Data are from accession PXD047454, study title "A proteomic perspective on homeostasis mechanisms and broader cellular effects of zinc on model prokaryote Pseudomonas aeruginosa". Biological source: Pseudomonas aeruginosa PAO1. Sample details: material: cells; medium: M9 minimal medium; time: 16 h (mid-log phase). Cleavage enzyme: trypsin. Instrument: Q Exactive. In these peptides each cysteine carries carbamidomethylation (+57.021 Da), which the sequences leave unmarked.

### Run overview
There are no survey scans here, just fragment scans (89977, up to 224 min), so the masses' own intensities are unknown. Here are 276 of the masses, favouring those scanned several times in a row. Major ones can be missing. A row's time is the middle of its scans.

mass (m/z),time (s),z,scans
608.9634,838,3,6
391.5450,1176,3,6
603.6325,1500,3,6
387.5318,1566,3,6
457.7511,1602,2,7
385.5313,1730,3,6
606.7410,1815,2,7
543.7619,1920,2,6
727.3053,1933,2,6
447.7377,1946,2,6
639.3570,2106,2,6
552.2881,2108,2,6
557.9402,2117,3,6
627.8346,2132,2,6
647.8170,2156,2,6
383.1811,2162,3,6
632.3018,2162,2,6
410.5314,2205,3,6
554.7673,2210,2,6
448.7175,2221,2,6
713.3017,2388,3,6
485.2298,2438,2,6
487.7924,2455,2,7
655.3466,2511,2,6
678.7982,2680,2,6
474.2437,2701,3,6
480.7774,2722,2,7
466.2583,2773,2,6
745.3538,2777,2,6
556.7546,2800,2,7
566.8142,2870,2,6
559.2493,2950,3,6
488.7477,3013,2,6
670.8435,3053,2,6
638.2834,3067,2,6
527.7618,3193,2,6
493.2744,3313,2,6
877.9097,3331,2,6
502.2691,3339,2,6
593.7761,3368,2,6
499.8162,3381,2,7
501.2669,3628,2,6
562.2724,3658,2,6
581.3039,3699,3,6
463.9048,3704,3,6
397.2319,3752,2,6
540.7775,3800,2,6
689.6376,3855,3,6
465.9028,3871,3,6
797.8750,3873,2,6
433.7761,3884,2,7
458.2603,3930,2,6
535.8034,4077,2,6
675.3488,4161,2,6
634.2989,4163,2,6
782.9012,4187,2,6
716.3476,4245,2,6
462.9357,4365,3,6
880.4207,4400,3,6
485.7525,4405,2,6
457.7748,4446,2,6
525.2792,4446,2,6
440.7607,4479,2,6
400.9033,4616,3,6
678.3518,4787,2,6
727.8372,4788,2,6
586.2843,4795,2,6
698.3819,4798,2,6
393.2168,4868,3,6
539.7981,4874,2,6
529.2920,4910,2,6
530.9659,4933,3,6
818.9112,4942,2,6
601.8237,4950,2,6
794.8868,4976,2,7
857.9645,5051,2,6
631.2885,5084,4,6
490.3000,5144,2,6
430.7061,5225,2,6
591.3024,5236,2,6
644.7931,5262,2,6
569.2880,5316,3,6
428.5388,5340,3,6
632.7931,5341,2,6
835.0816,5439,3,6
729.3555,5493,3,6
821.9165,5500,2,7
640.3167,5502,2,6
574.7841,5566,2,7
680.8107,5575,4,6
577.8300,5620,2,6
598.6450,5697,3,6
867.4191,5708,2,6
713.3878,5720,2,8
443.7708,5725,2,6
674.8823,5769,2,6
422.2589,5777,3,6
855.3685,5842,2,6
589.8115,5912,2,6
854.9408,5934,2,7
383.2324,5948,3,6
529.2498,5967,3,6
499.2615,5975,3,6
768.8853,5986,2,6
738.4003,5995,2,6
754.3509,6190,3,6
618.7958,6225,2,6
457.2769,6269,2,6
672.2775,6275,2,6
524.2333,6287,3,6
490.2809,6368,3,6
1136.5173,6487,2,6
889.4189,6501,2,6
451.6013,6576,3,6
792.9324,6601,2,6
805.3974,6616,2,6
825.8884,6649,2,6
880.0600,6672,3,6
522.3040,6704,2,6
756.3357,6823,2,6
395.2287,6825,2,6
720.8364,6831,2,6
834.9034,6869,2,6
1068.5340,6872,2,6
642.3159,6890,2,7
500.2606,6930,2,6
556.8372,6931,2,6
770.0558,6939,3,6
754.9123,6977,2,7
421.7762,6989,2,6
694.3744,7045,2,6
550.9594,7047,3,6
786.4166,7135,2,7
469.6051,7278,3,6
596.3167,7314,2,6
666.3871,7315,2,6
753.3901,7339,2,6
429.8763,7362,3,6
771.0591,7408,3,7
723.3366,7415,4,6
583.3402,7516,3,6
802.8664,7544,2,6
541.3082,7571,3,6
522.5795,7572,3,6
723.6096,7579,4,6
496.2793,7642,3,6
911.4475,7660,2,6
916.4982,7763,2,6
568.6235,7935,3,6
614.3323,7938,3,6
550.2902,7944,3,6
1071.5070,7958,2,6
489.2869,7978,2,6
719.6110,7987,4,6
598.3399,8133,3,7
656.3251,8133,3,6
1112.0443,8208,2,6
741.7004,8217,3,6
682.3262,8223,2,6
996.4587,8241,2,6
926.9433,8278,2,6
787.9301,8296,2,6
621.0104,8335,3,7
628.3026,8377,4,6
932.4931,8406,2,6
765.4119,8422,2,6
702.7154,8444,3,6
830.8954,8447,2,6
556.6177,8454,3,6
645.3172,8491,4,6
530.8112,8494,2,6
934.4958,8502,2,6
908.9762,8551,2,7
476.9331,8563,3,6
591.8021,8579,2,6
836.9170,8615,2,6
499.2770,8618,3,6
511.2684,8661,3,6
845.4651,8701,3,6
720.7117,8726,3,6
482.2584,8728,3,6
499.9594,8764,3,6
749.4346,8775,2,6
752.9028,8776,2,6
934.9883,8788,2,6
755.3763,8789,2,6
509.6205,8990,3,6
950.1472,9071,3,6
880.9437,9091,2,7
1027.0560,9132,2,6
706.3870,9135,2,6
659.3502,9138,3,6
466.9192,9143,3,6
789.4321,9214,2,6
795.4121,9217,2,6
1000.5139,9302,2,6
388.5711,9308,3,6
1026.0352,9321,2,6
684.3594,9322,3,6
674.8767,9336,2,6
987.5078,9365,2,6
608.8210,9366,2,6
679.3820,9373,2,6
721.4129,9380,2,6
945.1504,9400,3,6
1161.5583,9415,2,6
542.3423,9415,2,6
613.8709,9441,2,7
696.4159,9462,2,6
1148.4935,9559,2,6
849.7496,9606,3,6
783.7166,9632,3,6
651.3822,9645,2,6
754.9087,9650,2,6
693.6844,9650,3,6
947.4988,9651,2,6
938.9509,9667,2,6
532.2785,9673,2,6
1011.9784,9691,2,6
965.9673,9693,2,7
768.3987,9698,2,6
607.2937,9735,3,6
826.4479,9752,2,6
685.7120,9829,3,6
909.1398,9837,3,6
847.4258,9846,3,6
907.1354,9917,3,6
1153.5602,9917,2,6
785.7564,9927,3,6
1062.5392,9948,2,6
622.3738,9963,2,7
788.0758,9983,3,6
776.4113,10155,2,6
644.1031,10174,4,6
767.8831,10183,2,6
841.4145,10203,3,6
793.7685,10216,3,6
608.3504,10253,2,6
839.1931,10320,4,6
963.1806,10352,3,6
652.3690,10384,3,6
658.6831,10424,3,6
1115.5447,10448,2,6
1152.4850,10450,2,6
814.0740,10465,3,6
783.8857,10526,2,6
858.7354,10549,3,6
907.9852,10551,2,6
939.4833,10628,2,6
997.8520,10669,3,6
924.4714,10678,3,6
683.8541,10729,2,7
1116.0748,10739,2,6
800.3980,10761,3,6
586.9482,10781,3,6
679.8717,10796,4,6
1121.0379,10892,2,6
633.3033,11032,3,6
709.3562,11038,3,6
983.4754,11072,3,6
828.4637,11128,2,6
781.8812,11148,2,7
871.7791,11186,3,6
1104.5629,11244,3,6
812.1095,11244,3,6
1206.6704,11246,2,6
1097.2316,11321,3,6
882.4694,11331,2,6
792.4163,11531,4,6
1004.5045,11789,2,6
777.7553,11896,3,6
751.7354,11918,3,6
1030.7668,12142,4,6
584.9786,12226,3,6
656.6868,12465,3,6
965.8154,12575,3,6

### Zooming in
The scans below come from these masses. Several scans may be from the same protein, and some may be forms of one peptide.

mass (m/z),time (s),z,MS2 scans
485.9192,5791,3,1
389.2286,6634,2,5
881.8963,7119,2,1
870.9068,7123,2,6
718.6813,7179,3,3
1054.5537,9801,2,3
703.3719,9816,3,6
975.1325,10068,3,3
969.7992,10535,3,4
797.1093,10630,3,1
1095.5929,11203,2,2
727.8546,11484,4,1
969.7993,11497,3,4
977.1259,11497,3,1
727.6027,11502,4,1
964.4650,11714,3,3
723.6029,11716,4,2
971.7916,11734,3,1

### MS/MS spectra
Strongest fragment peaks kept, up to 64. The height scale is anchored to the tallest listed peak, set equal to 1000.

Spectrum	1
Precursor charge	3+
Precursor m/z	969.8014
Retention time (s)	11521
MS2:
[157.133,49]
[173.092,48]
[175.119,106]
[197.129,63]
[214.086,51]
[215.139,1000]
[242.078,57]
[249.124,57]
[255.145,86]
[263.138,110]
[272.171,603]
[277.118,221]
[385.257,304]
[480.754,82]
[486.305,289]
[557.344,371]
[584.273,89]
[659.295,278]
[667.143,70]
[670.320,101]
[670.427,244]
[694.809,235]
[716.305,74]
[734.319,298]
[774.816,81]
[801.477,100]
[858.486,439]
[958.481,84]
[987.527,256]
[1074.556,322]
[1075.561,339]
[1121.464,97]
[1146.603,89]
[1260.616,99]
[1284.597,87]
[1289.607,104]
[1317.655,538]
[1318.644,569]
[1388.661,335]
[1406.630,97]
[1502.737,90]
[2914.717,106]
Explained peaks: y1 +R (175.119), y2 +P (272.171), y3 +L (385.257), y4 +T (486.305), y5 +A (557.344), y6 +L (670.427), y7 +M (801.477), y8 +G (858.486), y9 +E (987.527), y10 +S (1074.556), y12 +DA (1260.616), y13 +G (1317.655), y14 +A (1388.661), y19(2+) (958.481), b7 (734.319), b11 (1121.464), b14 +ITA (1406.630), y2-NH3 (255.145), b7-CH4SO (670.320), b7-H2O (716.305), internal TA (173.092), internal IT-H2O (197.129), internal IT (215.139), y10 M+1 (1075.561)
Candidate peptides:
#1 FM[Oxidation]GPEGVGNSEITAIAGDASEGMLATLPR (99%)
Source protein: Leucine-, isoleucine-, valine-, threonine-, and alanine-binding protein (braC, P21175)

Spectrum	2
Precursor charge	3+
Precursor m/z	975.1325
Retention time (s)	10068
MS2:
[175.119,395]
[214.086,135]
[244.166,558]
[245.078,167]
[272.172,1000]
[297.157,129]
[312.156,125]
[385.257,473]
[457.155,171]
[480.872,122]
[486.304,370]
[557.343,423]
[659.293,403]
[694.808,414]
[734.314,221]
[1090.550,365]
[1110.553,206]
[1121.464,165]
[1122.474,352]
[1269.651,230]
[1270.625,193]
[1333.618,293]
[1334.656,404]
Compared with scan 1, the neutral mass is about 15.99 Da heavier. Shared peaks include that scan's b7, b11, y1, y2, y3, y4 and y5. Shifted by that mass: that scan's y10 to 1090.550, y13 to 1333.618.
Explained peaks: y1 +R (175.119), y2 +P (272.172), y3 +L (385.257), y4 +T (486.304), y5 +A (557.343), y10 (1090.550), y13 +GDA (1333.618), b7 (734.314), b11 (1121.464), y13-CH4SO (1269.651)
Candidate peptides:
#1 FM[Oxidation]GPEGVGNSEITAIAGDASEGM[Oxidation]LATLPR (90%)
Source protein: Leucine-, isoleucine-, valine-, threonine-, and alanine-binding protein (braC, P21175)

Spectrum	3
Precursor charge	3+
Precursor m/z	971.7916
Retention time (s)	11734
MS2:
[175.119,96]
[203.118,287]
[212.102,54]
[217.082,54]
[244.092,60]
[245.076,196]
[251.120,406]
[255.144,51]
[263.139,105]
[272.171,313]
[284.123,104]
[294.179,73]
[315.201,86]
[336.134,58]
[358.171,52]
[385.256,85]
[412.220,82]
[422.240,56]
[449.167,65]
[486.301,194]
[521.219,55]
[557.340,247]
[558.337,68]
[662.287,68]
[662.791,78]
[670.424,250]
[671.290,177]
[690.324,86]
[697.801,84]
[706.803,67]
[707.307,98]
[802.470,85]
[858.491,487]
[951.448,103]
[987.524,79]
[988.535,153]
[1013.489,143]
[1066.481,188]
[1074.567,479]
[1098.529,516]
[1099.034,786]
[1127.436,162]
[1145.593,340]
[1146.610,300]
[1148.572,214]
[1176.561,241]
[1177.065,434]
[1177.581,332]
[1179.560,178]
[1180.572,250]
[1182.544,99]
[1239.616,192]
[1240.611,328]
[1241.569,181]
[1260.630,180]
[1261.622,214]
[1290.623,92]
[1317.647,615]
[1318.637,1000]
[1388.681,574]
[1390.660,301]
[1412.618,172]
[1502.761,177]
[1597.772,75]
Compared with scan 1, the neutral mass is about 5.97 Da heavier. The peaks in common include scan 1's y5, y6, y8, y9, y10, y12, y13 and y14. Shifted by that mass: scan 1's b11 to 1127.436, b14 to 1412.618.
Explained peaks: y1 +R (175.119), y2 +P (272.171), y3 +L (385.256), y4 +T (486.301), y5 +A (557.340), y6 +L (670.424), y8 +GM (858.491), y9 +E (987.524), y10 +S (1074.567), y11 +A (1145.593), y12 +D (1260.630), y13 +G (1317.647), y14 +A (1388.681), y22(2+) (1098.529), y24(2+) +GV (1176.561), b3 +FMG (336.134), b11 (1127.436), b14 +ITA (1412.618), y2-NH3 (255.144), a2 (251.120), internal SE (217.082), internal AGD (244.092), internal GPE (284.123), internal VGNS (358.171), y22(2+) M+1 (1099.034), y24(2+) M+1 (1177.065)
Candidate peptides:
#1 FMGPEGVGNSEITAIAGDASEGMLATLPR and a sodium ion in place of a proton (+21.982 Da), position not fixed by the fragments (90%)
Source protein: Leucine-, isoleucine-, valine-, threonine-, and alanine-binding protein (braC, P21175)

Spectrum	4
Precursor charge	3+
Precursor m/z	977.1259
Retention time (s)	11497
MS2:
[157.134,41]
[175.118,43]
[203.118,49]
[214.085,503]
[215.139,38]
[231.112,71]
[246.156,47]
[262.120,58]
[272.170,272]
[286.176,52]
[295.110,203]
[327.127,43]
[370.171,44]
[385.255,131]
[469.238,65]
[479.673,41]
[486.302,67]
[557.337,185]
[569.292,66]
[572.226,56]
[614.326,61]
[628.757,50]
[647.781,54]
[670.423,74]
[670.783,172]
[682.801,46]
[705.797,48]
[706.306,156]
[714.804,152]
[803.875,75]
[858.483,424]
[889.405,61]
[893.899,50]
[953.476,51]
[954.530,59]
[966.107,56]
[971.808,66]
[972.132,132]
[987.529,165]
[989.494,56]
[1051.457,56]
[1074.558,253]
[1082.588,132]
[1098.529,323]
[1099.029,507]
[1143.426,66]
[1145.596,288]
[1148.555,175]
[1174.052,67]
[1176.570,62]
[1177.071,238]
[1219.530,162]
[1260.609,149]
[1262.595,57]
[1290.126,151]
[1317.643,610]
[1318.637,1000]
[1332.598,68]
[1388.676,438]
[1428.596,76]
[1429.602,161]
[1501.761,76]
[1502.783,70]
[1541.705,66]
Against scan 2, the neutral mass is about 5.98 Da heavier. Shared peaks include scan 2's y1, y2, y3, y4 and y5.
Explained peaks: y1 +R (175.118), y2 +P (272.170), y3 +L (385.255), y4 +T (486.302), y5 +A (557.337), y6 +L (670.423), y8 +GM (858.483), y9 +E (987.529), y10 +S (1074.558), y11 +A (1145.596), y12 +D (1260.609), y13 +G (1317.643), y14 +A (1388.676), y15 +I (1501.761), y22(2+) (1098.529), y24(2+) +GV (1176.570), b2 +FM[Oxidation] (295.110), b11 (1143.426), b14 +ITA (1428.596), b2-CH4SO (231.112), internal IT (215.139), internal ITA (286.176), y22(2+) M+1 (1099.029)
Candidate peptides:
#1 FM[Oxidation]GPEGVGNSEITAIAGDASEGMLATLPR with a sodium ion in place of a proton (+21.982 Da); the site is not settled (90%)
Source protein: Leucine-, isoleucine-, valine-, threonine-, and alanine-binding protein (braC, P21175)

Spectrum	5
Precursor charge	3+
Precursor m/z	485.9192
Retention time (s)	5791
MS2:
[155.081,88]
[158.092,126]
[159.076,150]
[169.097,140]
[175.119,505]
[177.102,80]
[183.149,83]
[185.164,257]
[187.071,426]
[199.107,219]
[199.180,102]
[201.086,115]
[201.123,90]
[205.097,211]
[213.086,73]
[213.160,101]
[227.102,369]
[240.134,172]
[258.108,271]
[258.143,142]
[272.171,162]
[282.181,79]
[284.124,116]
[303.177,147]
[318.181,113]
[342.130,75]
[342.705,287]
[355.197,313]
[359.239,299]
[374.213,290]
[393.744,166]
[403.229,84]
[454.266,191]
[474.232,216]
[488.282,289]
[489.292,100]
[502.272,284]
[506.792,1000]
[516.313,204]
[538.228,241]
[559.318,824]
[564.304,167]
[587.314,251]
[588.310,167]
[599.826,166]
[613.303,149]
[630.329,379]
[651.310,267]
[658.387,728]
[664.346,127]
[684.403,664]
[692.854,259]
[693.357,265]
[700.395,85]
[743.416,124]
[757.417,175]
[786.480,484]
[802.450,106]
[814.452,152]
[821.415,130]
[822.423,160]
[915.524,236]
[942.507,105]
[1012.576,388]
Explained peaks: y1 +R (175.119), y3 +AL (359.239), y4 +E (488.282), y5 +A (559.318), y6 +V (658.387), y7 +K (786.480), y7(2+) (393.744), y8 +E (915.524), y9 +P (1012.576), y9(2+) (506.792), y10(2+) +D (564.304), y11(2+) +A (599.826), y12(2+) +E (664.346), y13(2+) +G (692.854), b3 +AGE (258.108), y1-NH3 (158.092), internal GE-CO (159.076), internal GE (187.071), internal PE-CO (199.107), internal EA (201.086), internal DP (213.086), internal PE (227.102), internal EK-H2O (240.134), internal EK (258.143), internal ADP (284.124), internal DPE (342.130), internal PEK (355.197), internal PEKV (454.266), y13(2+) M+1 (693.357)
Candidate peptides:
#1 AGEADPEKVAEALR (99%)
Source protein: Leucine-, isoleucine-, valine-, threonine-, and alanine-binding protein (braC, P21175)
Looks chimeric with: FGLLEM[Oxidation]SR, 2+, precursor 484.75. Ions: b2 (205.097), b3 (318.181), y4 (538.228), y5 (651.310), y7 (821.415)

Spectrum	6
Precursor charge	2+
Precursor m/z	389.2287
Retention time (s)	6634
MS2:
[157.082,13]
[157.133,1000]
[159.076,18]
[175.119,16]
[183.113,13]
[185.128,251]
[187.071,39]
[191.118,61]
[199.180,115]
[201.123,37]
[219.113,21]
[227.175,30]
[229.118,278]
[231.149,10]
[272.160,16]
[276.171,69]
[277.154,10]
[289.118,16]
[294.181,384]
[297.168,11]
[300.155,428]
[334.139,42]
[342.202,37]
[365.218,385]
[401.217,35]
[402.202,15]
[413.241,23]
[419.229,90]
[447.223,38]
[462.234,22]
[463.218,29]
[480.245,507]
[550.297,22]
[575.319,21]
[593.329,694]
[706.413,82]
Explained peaks: y2 +FK (294.181), y3 +A (365.218), y4 +D (480.245), y5 +I (593.329), y5(2+) (297.168), y6 +L (706.413), b2 +AL (185.128), b4 +ID (413.241), y2-H2O (276.171), y2-NH3 (277.154), y4-H2O (462.234), y4-NH3 (463.218), y5-H2O (575.319), a2 (157.133), internal DA-CO (159.076), internal DA (187.071), internal AF-CO (191.118), internal LI-CO (199.180), internal ID-CO (201.123), internal AF (219.113), internal LI (227.175), internal ID (229.118), internal IDA (300.155), internal DAF (334.139), internal LID (342.202), internal IDAF (447.223)
Candidate peptides:
#1 ALIDAFK (99%)
Source protein: Leucine-, isoleucine-, valine-, threonine-, and alanine-binding protein (braC, P21175)

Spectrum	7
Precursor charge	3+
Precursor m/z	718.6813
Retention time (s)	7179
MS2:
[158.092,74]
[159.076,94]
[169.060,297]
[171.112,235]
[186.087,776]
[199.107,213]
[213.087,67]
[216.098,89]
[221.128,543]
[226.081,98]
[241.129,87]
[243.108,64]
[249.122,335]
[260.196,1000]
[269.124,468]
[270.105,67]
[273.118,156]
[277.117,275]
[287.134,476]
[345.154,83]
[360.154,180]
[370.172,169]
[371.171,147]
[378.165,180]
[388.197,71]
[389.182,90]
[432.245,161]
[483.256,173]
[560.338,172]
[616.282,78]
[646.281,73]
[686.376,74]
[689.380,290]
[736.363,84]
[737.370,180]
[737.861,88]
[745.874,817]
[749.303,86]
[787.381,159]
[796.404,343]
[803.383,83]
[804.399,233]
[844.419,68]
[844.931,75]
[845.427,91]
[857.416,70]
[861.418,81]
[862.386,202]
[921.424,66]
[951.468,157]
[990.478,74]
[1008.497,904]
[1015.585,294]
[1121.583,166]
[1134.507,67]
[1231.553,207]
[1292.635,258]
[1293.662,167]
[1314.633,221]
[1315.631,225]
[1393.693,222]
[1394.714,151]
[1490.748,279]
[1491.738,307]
Explained peaks: y2 +LK (260.196), y4 +GD (432.245), y5 +K (560.338), y6 +E (689.380), y7 +D (804.399), y8 +F (951.468), y9 +G (1008.497), y10 +L (1121.583), y12 +GN (1292.635), y13 +T (1393.693), y14 +P (1490.748), y14(2+) (745.874), y15(2+) +T (796.404), b2 +AN (186.087), b3 +T (287.134), b8 (862.386), y7-NH3 (787.381), y9-H2O (990.478), y14-NH3(2+) (737.370), b2-NH3 (169.060), b3-H2O (269.124), b3-NH3 (270.105), b6-H2O (646.281), a2 (158.092), internal TG (159.076), internal LG (171.112), internal TP (199.107), internal NT (216.098), internal TF-CO (221.128), internal TF (249.122), internal TGN (273.118), internal FE (277.117), internal TFE-H2O (360.154), internal PTGN (370.172), internal TFE (378.165), internal PTGNL (483.256)
Candidate peptides:
#1 ANTFETPTGNLGFDEKGDLK (99%)
Source protein: Leucine-, isoleucine-, valine-, threonine-, and alanine-binding protein (braC, P21175)

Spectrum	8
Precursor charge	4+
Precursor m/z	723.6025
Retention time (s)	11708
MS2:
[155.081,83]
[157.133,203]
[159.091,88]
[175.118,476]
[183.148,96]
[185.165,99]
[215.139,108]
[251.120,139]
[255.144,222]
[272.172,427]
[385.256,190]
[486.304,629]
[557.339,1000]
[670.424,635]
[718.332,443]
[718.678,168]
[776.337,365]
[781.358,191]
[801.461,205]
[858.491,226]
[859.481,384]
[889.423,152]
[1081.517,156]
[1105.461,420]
Against scan 1, the neutral mass is about 16.00 Da lighter. The peaks in common include that scan's y1, y2, y3, y4, y5, y6, y7 and y8. Shifted by that mass: that scan's b11 to 1105.461.
Explained peaks: y1 +R (175.118), y2 +P (272.172), y3 +L (385.256), y4 +T (486.304), y5 +A (557.339), y6 +L (670.424), y7 +M (801.461), y8 +G (858.491), b11 (1105.461), y2-NH3 (255.144), a2 (251.120), internal GP (155.081), internal IT (215.139)
Candidate peptides:
#1 FMGPEGVGNSEITAIAGDASEGMLATLPR (90%)
Source protein: Leucine-, isoleucine-, valine-, threonine-, and alanine-binding protein (braC, P21175)

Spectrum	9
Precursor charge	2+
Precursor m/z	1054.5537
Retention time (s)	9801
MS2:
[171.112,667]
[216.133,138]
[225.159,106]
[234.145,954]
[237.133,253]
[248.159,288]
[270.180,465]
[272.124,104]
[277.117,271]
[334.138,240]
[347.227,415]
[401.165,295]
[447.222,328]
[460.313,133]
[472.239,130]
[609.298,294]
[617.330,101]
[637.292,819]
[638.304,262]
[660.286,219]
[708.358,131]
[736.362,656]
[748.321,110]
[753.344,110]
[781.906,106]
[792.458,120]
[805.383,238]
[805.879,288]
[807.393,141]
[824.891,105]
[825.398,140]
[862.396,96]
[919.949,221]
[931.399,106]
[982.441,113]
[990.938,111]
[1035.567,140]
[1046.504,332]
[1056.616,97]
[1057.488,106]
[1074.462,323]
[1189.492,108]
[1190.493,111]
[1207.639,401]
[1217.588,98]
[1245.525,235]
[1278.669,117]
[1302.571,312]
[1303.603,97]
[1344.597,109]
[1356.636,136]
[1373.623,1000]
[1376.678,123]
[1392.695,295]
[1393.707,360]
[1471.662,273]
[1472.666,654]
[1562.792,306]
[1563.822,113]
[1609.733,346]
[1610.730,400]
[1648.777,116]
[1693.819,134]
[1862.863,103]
Explained peaks: y2 +SK (234.145), y3 +I (347.227), y4 +L (460.313), y7 +FNA (792.458), y9 +KD (1035.567), y11 +GD (1207.639), y12 +A (1278.669), y13 +N (1392.695), y15 +GL (1562.792), y15(2+) (781.906), y17(2+) +FE (919.949), b2 +VA (171.112), b3 +V (270.180), b16 (1648.777), b16(2+) (824.891), y2-H2O (216.133), internal FEG (334.138), internal AVFE (447.222), b16(2+) M+1 (825.398), y13 M+1 (1393.707)
Candidate peptides:
#1 VAVFEGLNAGDKDFNALISK (99%)
Source protein: Leucine-, isoleucine-, valine-, threonine-, and alanine-binding protein (braC, P21175)

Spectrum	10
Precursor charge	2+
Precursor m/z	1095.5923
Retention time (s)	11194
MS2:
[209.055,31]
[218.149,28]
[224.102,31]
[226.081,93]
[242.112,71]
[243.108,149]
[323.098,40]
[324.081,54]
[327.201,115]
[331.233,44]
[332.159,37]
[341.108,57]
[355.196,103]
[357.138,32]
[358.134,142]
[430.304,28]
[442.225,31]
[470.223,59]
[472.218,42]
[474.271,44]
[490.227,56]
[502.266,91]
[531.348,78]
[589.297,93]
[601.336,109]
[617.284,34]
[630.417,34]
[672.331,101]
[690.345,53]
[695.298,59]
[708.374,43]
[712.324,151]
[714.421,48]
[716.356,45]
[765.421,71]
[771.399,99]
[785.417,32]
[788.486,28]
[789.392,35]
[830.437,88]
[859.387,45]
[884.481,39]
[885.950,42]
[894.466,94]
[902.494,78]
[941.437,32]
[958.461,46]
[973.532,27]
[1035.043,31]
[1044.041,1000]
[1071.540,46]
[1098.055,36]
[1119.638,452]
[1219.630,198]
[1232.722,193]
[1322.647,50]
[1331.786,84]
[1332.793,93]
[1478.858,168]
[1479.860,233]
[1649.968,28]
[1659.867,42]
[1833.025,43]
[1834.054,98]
Explained peaks: y2 +AK (218.149), y3 +I (331.233), y4 +V (430.304), y5 +T (531.348), y6 +V (630.417), y8 +SA (788.486), y11 +PAY (1119.638), y12 +L (1232.722), y13 +V (1331.786), y14 +F (1478.858), b2 +NQ (243.108), b3 +D (358.134), b7 (712.324), b8 +F (859.387), b9 +V (958.461), b10 +L (1071.540), b2-NH3 (226.081), b3-NH3 (341.108), b7-NH3 (695.298), b9-NH3 (941.437), internal PSG-H2O (224.102), internal PSG (242.112), internal PAY (332.159), internal PSGI (355.196), internal DPSG (357.138), internal PAYSA (490.227), internal PSGIF (502.266), internal PAYSAV (589.297), internal PSGIFV (601.336), y13 M+1 (1332.793), y14 M+1 (1479.860)
Candidate peptides:
#1 NQDPSGIFVLPAYSAVTVIAK (99%)
Source protein: Leucine-, isoleucine-, valine-, threonine-, and alanine-binding protein (braC, P21175)

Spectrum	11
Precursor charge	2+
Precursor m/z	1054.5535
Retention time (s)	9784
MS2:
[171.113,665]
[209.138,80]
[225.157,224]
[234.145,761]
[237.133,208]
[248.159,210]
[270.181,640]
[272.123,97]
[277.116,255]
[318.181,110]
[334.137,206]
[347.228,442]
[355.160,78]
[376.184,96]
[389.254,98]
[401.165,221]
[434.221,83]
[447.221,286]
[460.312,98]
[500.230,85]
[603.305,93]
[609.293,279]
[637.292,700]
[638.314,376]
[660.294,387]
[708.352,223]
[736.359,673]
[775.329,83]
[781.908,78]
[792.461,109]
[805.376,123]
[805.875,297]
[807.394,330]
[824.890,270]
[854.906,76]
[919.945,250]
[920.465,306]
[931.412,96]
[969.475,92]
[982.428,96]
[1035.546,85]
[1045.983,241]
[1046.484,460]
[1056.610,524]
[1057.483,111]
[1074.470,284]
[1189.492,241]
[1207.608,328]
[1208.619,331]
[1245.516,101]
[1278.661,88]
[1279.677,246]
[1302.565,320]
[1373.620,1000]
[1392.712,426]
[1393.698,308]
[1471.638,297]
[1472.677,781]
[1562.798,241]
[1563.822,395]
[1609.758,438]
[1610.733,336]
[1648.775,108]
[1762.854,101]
Same precursor as scan 9 and at about the same time. Recurring here: that scan's y2, y3, y4, y7, y12, y13, y15 and y15(2+).
Explained peaks: y2 +SK (234.145), y3 +I (347.228), y4 +L (460.312), y7 +FNA (792.461), y11 (1207.608), y12 +A (1278.661), y13 +N (1392.712), y15 +GL (1562.798), y15(2+) (781.908), b2 +VA (171.113), b3 +V (270.181), b6 +FEG (603.305), b16 (1648.775), b16(2+) (824.890), internal AVF (318.181), internal FEG (334.137), internal VFE (376.184), internal AVFE (447.221), y11 M+1 (1208.619)
Candidate peptides:
#1 VAVFEGLNAGDKDFNALISK (99%)
Source protein: Leucine-, isoleucine-, valine-, threonine-, and alanine-binding protein (braC, P21175)

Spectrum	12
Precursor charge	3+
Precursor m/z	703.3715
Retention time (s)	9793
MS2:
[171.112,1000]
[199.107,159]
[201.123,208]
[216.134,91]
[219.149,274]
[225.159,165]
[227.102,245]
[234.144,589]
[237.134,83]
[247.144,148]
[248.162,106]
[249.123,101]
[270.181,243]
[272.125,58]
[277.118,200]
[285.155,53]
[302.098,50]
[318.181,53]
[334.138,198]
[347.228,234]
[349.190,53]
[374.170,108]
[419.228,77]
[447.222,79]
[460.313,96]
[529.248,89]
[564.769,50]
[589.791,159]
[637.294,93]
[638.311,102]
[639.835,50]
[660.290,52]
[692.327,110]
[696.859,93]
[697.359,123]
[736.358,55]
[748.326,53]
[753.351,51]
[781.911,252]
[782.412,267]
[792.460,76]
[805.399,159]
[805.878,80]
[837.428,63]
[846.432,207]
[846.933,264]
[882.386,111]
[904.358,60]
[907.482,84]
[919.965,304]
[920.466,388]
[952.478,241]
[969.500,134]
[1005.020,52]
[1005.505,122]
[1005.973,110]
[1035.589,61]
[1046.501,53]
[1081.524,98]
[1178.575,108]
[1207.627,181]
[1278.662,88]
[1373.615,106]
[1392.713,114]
Same neutral mass as scan 9, in a different charge state and at about the same time. The peaks in common include that scan's y4, y7, y9, y11, y12, y13, y15(2+) and y17(2+).
Explained peaks: y2 +SK (234.144), y3 +I (347.228), y4 +L (460.313), y7 +FNA (792.460), y8 +D (907.482), y9 +K (1035.589), y11 +GD (1207.627), y12 +A (1278.662), y12(2+) (639.835), y13 +N (1392.713), y13(2+) (696.859), y15(2+) +GL (781.911), y16(2+) +E (846.432), y17(2+) +F (919.965), y18(2+) +V (969.500), y19(2+) +A (1005.020), b2 +VA (171.112), b3 +V (270.181), y2-H2O (216.134), y16-H2O(2+) (837.428), internal IS (201.123), internal VF-CO (219.149), internal VF (247.144), internal FE-CO (249.123), internal FE (277.118), internal GLN (285.155), internal AVF (318.181), internal FEG (334.138), internal AVFE (447.222), y13(2+) M+1 (697.359), y15(2+) M+1 (782.412), y16(2+) M+1 (846.933), y17(2+) M+1 (920.466)
Candidate peptides:
#1 VAVFEGLNAGDKDFNALISK (99%)
Source protein: Leucine-, isoleucine-, valine-, threonine-, and alanine-binding protein (braC, P21175)
Looks chimeric with: DLPEFIEVDMAK, 2+, precursor 703.85. Ions: y3 (349.190), y6 (692.327), y8 (952.478), y9 (1081.524), y10 (1178.575)

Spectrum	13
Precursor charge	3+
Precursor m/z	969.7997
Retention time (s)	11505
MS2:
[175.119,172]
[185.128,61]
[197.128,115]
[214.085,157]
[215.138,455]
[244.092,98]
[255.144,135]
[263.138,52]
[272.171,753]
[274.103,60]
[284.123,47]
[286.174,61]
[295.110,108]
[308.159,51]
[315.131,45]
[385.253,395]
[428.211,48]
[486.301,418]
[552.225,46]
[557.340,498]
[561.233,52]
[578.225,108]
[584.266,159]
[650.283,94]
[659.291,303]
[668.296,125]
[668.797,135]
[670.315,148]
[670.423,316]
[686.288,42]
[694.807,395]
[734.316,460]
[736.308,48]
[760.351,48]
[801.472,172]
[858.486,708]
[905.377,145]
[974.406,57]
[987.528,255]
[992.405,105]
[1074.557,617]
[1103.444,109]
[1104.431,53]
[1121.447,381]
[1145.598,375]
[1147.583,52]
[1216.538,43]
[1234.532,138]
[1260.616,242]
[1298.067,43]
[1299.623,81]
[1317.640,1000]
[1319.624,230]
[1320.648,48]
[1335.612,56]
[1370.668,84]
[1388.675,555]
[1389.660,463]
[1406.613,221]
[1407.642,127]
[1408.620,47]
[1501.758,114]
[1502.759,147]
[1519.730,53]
Same precursor as scan 1 and at about the same time. Shared peaks include scan 1's y6, y7, y8, y9, y10, y12, y13 and y14.
Explained peaks: y1 +R (175.119), y2 +P (272.171), y3 +L (385.253), y4 +T (486.301), y5 +A (557.340), y6 +L (670.423), y7 +M (801.472), y8 +G (858.486), y9 +E (987.528), y10 +S (1074.557), y11 +A (1145.598), y12 +D (1260.616), y13 +G (1317.640), y14 +A (1388.675), y15 +I (1501.758), b2 +FM[Oxidation] (295.110), b5 +GPE (578.225), b7 +GV (734.316), b9 +GN (905.377), b10 +S (992.405), b11 +E (1121.447), b12 +I (1234.532), b14 +TA (1406.613), y2-NH3 (255.144), y13-H2O (1299.623), y14-H2O (1370.668), b7-CH4SO (670.315), b10-H2O (974.406), b11-H2O (1103.444), b11-NH3 (1104.431), b12-H2O (1216.538), internal AI (185.128), internal IT-H2O (197.128), internal IT (215.138), internal AGD (244.092), internal DAS (274.103), internal GPE (284.123), internal ITA (286.174), internal AGDA (315.131), y15 M+1 (1502.759)
Candidate peptides:
#1 FM[Oxidation]GPEGVGNSEITAIAGDASEGMLATLPR (99%)
Source protein: Leucine-, isoleucine-, valine-, threonine-, and alanine-binding protein (braC, P21175)

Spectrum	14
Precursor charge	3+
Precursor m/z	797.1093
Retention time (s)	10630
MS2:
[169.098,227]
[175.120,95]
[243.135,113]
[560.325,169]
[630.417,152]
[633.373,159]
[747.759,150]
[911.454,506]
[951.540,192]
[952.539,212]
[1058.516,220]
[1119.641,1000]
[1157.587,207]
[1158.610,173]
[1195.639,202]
Compared with scan 10, this peptide measures about 199.14 Da heavier. The peaks in common include scan 10's y6 and y11. Shifted by that mass: scan 10's b7 to 911.454 (b9 here), b8 to 1058.516 (b10 here), b9 to 1157.587 (b11 here).
Explained peaks: y6 (630.417), y9 +YSA (951.540), y11 +PA (1119.641), y11(2+) (560.325), b9 (911.454), b10 +F (1058.516), b11 +V (1157.587), internal PA (169.098), y9 M+1 (952.539)
Candidate peptides:
#1 AKNQDPSGIFVLPAYSAVTVIAK (90%)
Source protein: Leucine-, isoleucine-, valine-, threonine-, and alanine-binding protein (braC, P21175)

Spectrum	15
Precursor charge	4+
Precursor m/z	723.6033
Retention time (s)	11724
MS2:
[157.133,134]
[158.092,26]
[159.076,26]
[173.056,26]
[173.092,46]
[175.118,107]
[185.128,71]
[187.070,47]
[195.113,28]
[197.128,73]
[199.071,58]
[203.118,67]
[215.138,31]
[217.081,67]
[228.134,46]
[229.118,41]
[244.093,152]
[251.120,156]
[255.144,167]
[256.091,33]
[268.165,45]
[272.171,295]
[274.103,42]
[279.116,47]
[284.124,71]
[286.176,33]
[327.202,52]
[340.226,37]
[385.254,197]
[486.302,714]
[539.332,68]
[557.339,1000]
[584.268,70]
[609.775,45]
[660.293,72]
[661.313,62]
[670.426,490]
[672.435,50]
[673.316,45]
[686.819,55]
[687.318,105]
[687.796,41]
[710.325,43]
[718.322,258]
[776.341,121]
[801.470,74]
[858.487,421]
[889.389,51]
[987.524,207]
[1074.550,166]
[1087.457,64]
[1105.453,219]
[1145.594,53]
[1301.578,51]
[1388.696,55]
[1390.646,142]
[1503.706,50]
The same precursor as scan 8 and at about the same time. Shared peaks include that scan's y1, y2, y3, y4, y5, y6, y7 and y8.
Explained peaks: y1 +R (175.118), y2 +P (272.171), y3 +L (385.254), y4 +T (486.302), y5 +A (557.339), y6 +L (670.426), y7 +M (801.470), y8 +G (858.487), y9 +E (987.524), y10 +S (1074.550), y11 +A (1145.594), y14 +AGD (1388.696), b2 +FM (279.116), b7 (718.322), b9 +GN (889.389), b11 +SE (1105.453), b14 +ITA (1390.646), b15 +I (1503.706), y1-NH3 (158.092), y2-NH3 (255.144), y5-H2O (539.332), y6-NH3(2+) (327.202), b11-H2O (1087.457), b13-H2O (1301.578), a2 (251.120), internal AI-CO (157.133), internal AS (159.076), internal GD (173.056), internal TA (173.092), internal AI (185.128), internal EG (187.070), internal IT-H2O (197.128), internal SE-H2O (199.071), internal IT (215.138), internal SE (217.081), internal AGD (244.093), internal DAS-H2O (256.091), internal ITA-H2O (268.165), internal DAS (274.103), internal GPE (284.124), internal ITA (286.176)
Candidate peptides:
#1 FMGPEGVGNSEITAIAGDASEGMLATLPR (99%)
Source protein: Leucine-, isoleucine-, valine-, threonine-, and alanine-binding protein (braC, P21175)

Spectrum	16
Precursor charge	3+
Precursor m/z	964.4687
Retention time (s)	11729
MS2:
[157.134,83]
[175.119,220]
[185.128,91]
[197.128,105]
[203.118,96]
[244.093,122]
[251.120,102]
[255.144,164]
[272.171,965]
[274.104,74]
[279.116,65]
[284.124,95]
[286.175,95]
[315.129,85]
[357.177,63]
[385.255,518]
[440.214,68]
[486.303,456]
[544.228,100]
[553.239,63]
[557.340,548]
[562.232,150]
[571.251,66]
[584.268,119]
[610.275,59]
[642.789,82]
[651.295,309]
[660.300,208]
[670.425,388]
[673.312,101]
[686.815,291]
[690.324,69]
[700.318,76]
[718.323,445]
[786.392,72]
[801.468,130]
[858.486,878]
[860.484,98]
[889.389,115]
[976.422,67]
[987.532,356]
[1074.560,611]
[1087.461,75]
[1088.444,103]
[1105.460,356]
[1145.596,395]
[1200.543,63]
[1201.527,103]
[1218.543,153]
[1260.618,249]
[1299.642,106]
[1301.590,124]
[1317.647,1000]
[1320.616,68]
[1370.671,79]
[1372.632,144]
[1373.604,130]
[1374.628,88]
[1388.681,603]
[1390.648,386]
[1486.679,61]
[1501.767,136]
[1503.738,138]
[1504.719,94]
Same neutral mass as scan 15, at another charge and at about the same time. Recurring here: scan 15's y5, y6, y7, y8, y9, y10, y11 and y14.
Explained peaks: y1 +R (175.119), y2 +P (272.171), y3 +L (385.255), y4 +T (486.303), y5 +A (557.340), y6 +L (670.425), y7 +M (801.468), y8 +G (858.486), y9 +E (987.532), y10 +S (1074.560), y11 +A (1145.596), y12 +D (1260.618), y13 +G (1317.647), y14 +A (1388.681), y15 +I (1501.767), b2 +FM (279.116), b5 +GPE (562.232), b7 +GV (718.323), b9 +GN (889.389), b10 +S (976.422), b11 +E (1105.460), b12 +I (1218.543), y2-NH3 (255.144), y13-H2O (1299.642), y14-H2O (1370.671), b7-H2O (700.318), b11-NH3 (1088.444), b12-H2O (1200.543), b12-NH3 (1201.527), b13-H2O (1301.590), b14-NH3 (1373.604), b15-NH3 (1486.679), a2 (251.120), a7 (690.324), internal AI-CO (157.134), internal AI (185.128), internal AGD (244.093), internal DAS (274.104), internal GPE (284.124), internal ITA (286.175), internal AGDA (315.129), internal IAGD (357.177), internal PEGVG (440.214)
Candidate peptides:
#1 FMGPEGVGNSEITAIAGDASEGMLATLPR (99%)
Source protein: Leucine-, isoleucine-, valine-, threonine-, and alanine-binding protein (braC, P21175)

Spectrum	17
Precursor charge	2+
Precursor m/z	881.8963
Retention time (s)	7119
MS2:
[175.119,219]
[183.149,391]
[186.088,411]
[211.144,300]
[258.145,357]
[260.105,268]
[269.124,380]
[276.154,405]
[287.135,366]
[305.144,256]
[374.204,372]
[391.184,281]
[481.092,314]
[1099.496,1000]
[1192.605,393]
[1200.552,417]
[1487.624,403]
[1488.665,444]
Explained peaks: y2 +EK (276.154), y10 (1099.496), y11 +T (1200.552), b2 +AN (186.088), b3 +T (287.135), b14 (1487.624), y2-H2O (258.145), b3-H2O (269.124)
Candidate peptides:
#1 ANTFETPTGNLGFDEK plus a sodium ion in place of a proton (+21.982 Da), site not determined (40%)
Source protein: Leucine-, isoleucine-, valine-, threonine-, and alanine-binding protein (braC, P21175), if the peptide is right

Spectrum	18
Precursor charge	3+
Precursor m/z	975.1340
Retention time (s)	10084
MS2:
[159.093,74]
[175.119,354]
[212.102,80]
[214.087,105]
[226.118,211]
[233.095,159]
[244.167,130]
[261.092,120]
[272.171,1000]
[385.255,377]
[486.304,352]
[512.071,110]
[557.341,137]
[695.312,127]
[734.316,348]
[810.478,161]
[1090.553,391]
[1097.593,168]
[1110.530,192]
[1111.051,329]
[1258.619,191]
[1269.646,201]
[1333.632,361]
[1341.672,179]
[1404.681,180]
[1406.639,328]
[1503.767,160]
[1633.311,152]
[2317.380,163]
Same precursor as scan 2 and at about the same time. Recurring here: that scan's b7, y1, y2, y3, y4, y5, y10 and y13.
Explained peaks: y1 +R (175.119), y2 +P (272.171), y3 +L (385.255), y4 +T (486.304), y5 +A (557.341), y10 (1090.553), y13 +GDA (1333.632), y14 +A (1404.681), b7 (734.316), y8-CH4SO (810.478), y11-CH4SO (1097.593), y12-H2O (1258.619), y13-CH4SO (1269.646)
Candidate peptides:
#1 FM[Oxidation]GPEGVGNSEITAIAGDASEGM[Oxidation]LATLPR (90%)
Source protein: Leucine-, isoleucine-, valine-, threonine-, and alanine-binding protein (braC, P21175)

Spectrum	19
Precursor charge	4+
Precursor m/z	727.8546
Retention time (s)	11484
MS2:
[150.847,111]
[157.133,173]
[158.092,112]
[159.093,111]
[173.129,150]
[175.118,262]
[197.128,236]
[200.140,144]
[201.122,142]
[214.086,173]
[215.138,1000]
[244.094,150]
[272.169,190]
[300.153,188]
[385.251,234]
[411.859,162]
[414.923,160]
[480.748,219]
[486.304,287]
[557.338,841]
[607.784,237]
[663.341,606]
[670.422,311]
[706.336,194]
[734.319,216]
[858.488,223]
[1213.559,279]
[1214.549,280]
Explained peaks: y1 +R (175.118), y2 +P (272.169), y3 +L (385.251), y4 +T (486.304), y5 +A (557.338), y6 +L (670.422), y8 +GM (858.488), b7 (734.319), y1-NH3 (158.092), internal AGD (244.094)
Candidate peptides:
#1 FM[Oxidation]GPEGVGNSEITAIAGDASEGMLATLPR selected as M+1 (85%)
Source protein: Leucine-, isoleucine-, valine-, threonine-, and alanine-binding protein (braC, P21175)

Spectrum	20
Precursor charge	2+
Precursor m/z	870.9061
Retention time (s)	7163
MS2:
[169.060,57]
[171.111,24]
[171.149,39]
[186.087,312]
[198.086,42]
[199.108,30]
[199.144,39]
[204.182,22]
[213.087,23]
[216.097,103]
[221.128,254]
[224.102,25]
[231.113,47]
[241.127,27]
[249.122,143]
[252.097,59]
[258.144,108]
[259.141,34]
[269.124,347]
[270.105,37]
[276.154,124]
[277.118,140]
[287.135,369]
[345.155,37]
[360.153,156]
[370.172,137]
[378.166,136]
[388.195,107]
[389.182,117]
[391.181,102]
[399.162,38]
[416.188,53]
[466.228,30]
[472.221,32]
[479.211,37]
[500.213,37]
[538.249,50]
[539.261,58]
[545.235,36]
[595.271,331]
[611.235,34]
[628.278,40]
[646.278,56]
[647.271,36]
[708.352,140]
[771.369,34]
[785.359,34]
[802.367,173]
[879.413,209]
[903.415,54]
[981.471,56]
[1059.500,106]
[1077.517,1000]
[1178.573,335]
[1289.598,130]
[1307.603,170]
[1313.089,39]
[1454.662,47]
Compared with scan 7, this peptide measures about 413.22 Da lighter. Recurring here: scan 7's b2 and b3. Shifted by that mass: scan 7's y6 to 276.154 (y2 here), y7 to 391.181 (y3 here), y8 to 538.249 (y4 here), y9 to 595.271 (y5 here), y10 to 708.352 (y6 here).
Explained peaks: y2 +EK (276.154), y3 +D (391.181), y4 +F (538.249), y5 +G (595.271), y6 +L (708.352), y8 +GN (879.413), y10 +PT (1077.517), y10(2+) (539.261), y11 +T (1178.573), y12 +E (1307.603), y13 +F (1454.662), b2 +AN (186.087), b3 +T (287.135), y2-H2O (258.144), y10-H2O (1059.500), y12-H2O (1289.598), b2-NH3 (169.060), b3-H2O (269.124), b3-NH3 (270.105), b4-H2O (416.188), b5-H2O (545.235), b6-H2O (646.278), b6-NH3 (647.271), a3 (259.141), internal LG (171.111), internal NT-H2O (198.086), internal TP (199.108), internal NT (216.097), internal TF-CO (221.128), internal TF-H2O (231.113), internal TF (249.122), internal FE (277.118), internal TFE-H2O (360.153), internal PTGN (370.172), internal TFE (378.166), internal TFET (479.211)
Candidate peptides:
#1 ANTFETPTGNLGFDEK (99%)
Source protein: Leucine-, isoleucine-, valine-, threonine-, and alanine-binding protein (braC, P21175)

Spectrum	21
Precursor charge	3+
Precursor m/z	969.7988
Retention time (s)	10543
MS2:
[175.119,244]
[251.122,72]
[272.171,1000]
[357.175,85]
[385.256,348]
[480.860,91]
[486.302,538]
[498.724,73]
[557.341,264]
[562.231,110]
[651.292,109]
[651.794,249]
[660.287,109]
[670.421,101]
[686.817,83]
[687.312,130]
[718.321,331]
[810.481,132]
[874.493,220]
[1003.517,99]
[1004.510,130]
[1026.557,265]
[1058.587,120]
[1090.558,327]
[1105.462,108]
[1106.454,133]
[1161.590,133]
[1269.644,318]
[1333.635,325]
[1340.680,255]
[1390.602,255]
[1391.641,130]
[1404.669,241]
Same precursor as scan 13, but 16 min earlier. A modification may sit on another residue here, which would move the fragments between the two sites. The peaks in common include scan 13's y1, y2, y3, y4, y5 and y6.
Explained peaks: y1 +R (175.119), y2 +P (272.171), y3 +L (385.256), y4 +T (486.302), y5 +A (557.341), y6 +L (670.421), y9 +EGM[Oxidation] (1003.517), y10 +S (1090.558), y11 +A (1161.590), y13 +GD (1333.635), y14 +A (1404.669), b5 (562.231), b7 +GV (718.321), b11 (1105.462), y8-CH4SO (810.481), y10-CH4SO (1026.557), y13-CH4SO (1269.644), y14-CH4SO (1340.680), a2 (251.122), internal IAGD (357.175)
Candidate peptides:
#1 FMGPEGVGNSEITAIAGDASEGM[Oxidation]LATLPR (99%)
Source protein: Leucine-, isoleucine-, valine-, threonine-, and alanine-binding protein (braC, P21175)

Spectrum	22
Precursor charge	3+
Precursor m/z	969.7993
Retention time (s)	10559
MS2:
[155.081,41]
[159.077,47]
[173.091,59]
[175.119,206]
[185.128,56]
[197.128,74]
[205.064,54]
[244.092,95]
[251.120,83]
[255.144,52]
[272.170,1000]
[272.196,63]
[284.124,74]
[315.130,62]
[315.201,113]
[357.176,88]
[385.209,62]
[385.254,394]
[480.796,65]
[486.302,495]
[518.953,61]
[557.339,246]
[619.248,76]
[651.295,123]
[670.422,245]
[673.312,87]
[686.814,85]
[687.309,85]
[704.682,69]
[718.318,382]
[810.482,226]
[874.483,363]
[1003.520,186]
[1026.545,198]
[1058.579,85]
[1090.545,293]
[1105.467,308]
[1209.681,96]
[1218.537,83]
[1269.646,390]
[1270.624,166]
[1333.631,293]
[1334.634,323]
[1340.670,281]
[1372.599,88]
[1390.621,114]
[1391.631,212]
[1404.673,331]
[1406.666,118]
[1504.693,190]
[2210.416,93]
The same precursor as scan 13, but 16 min earlier. A modification may sit on another residue here, which would move the fragments between the two sites. Shared peaks include that scan's y1, y2, y3, y4, y5 and y6.
Explained peaks: y1 +R (175.119), y2 +P (272.170), y3 +L (385.254), y4 +T (486.302), y5 +A (557.339), y6 +L (670.422), y8 +GM[Oxidation] (874.483), y9 +E (1003.520), y10 +S (1090.545), y13 +GDA (1333.631), y14 +A (1404.673), b6 (619.248), b7 +V (718.318), b11 (1105.467), b12 +I (1218.537), b14 +TA (1390.621), y2-NH3 (255.144), y8-CH4SO (810.482), y13-CH4SO (1269.646), y14-CH4SO (1340.670), b14-H2O (1372.599), a2 (251.120), internal GP (155.081), internal AS (159.077), internal TA (173.091), internal AI (185.128), internal GM[Oxidation] (205.064), internal AGD (244.092), internal GPE (284.124), internal AGDA (315.130), internal IAGD (357.176), y13 M+1 (1334.634)
Candidate peptides:
#1 FMGPEGVGNSEITAIAGDASEGM[Oxidation]LATLPR (99%)
Source protein: Leucine-, isoleucine-, valine-, threonine-, and alanine-binding protein (braC, P21175)

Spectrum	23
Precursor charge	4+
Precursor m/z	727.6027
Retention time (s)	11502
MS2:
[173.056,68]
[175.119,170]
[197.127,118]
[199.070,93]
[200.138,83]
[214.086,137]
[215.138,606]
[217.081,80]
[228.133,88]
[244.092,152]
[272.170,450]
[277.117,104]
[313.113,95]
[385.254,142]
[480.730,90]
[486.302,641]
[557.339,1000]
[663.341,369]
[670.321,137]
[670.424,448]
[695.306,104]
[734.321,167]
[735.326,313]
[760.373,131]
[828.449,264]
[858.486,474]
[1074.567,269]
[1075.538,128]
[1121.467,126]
The same neutral mass as scan 1, in a different charge state and at about the same time. Shared peaks include scan 1's y1, y2, y3, y4, y5, y6, y8 and y10.
Explained peaks: y1 +R (175.119), y2 +P (272.170), y3 +L (385.254), y4 +T (486.302), y5 +A (557.339), y6 +L (670.424), y8 +GM (858.486), y10 +SE (1074.567), b7 (734.321), b11 (1121.467), b7-CH4SO (670.321), internal GD (173.056), internal IT-H2O (197.127), internal SE-H2O (199.070), internal IT (215.138), internal SE (217.081), internal AGD (244.092)
Candidate peptides:
#1 FM[Oxidation]GPEGVGNSEITAIAGDASEGMLATLPR (90%)
Source protein: Leucine-, isoleucine-, valine-, threonine-, and alanine-binding protein (braC, P21175)

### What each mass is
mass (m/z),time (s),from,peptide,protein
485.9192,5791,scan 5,AGEADPEKVAEALR,braC
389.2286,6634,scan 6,ALIDAFK,braC
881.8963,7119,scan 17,"ANTFETPTGNLGFDEK and a sodium ion in place of a proton (+21.982 Da), position not fixed by the fragments (only a guess)","braC, if the peptide is right"
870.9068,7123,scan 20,ANTFETPTGNLGFDEK,braC
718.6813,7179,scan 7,ANTFETPTGNLGFDEKGDLK,braC
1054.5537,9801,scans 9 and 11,VAVFEGLNAGDKDFNALISK,braC
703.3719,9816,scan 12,VAVFEGLNAGDKDFNALISK,braC
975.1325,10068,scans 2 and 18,FM[Oxidation]GPEGVGNSEITAIAGDASEGM[Oxidation]LATLPR,braC
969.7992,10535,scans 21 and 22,FMGPEGVGNSEITAIAGDASEGM[Oxidation]LATLPR,braC
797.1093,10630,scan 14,AKNQDPSGIFVLPAYSAVTVIAK,braC
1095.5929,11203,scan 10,NQDPSGIFVLPAYSAVTVIAK,braC
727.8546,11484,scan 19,FM[Oxidation]GPEGVGNSEITAIAGDASEGMLATLPR selected as M+1,braC
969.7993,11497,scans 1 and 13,FM[Oxidation]GPEGVGNSEITAIAGDASEGMLATLPR,braC
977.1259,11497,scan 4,"FM[Oxidation]GPEGVGNSEITAIAGDASEGMLATLPR plus a sodium ion in place of a proton (+21.982 Da), site not determined",braC
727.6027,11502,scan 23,FM[Oxidation]GPEGVGNSEITAIAGDASEGMLATLPR,braC
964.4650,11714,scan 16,FMGPEGVGNSEITAIAGDASEGMLATLPR,braC
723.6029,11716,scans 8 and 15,FMGPEGVGNSEITAIAGDASEGMLATLPR,braC
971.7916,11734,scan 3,FMGPEGVGNSEITAIAGDASEGMLATLPR with a sodium ion in place of a proton (+21.982 Da); the site is not settled,braC

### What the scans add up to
- Scans 1, 2, 3, 4, 5, 6, 7, 8, 9, 10, 11, 12, 13, 14, 15, 16, 18, 19, 20, 21, 22 and 23: 8 peptides of Leucine-, isoleucine-, valine-, threonine-, and alanine-binding protein (braC, P21175). These scans cover residues 196-215, 249-277, 287-316 and 321-354 of its 373 residues. Scan 17 may belong here too.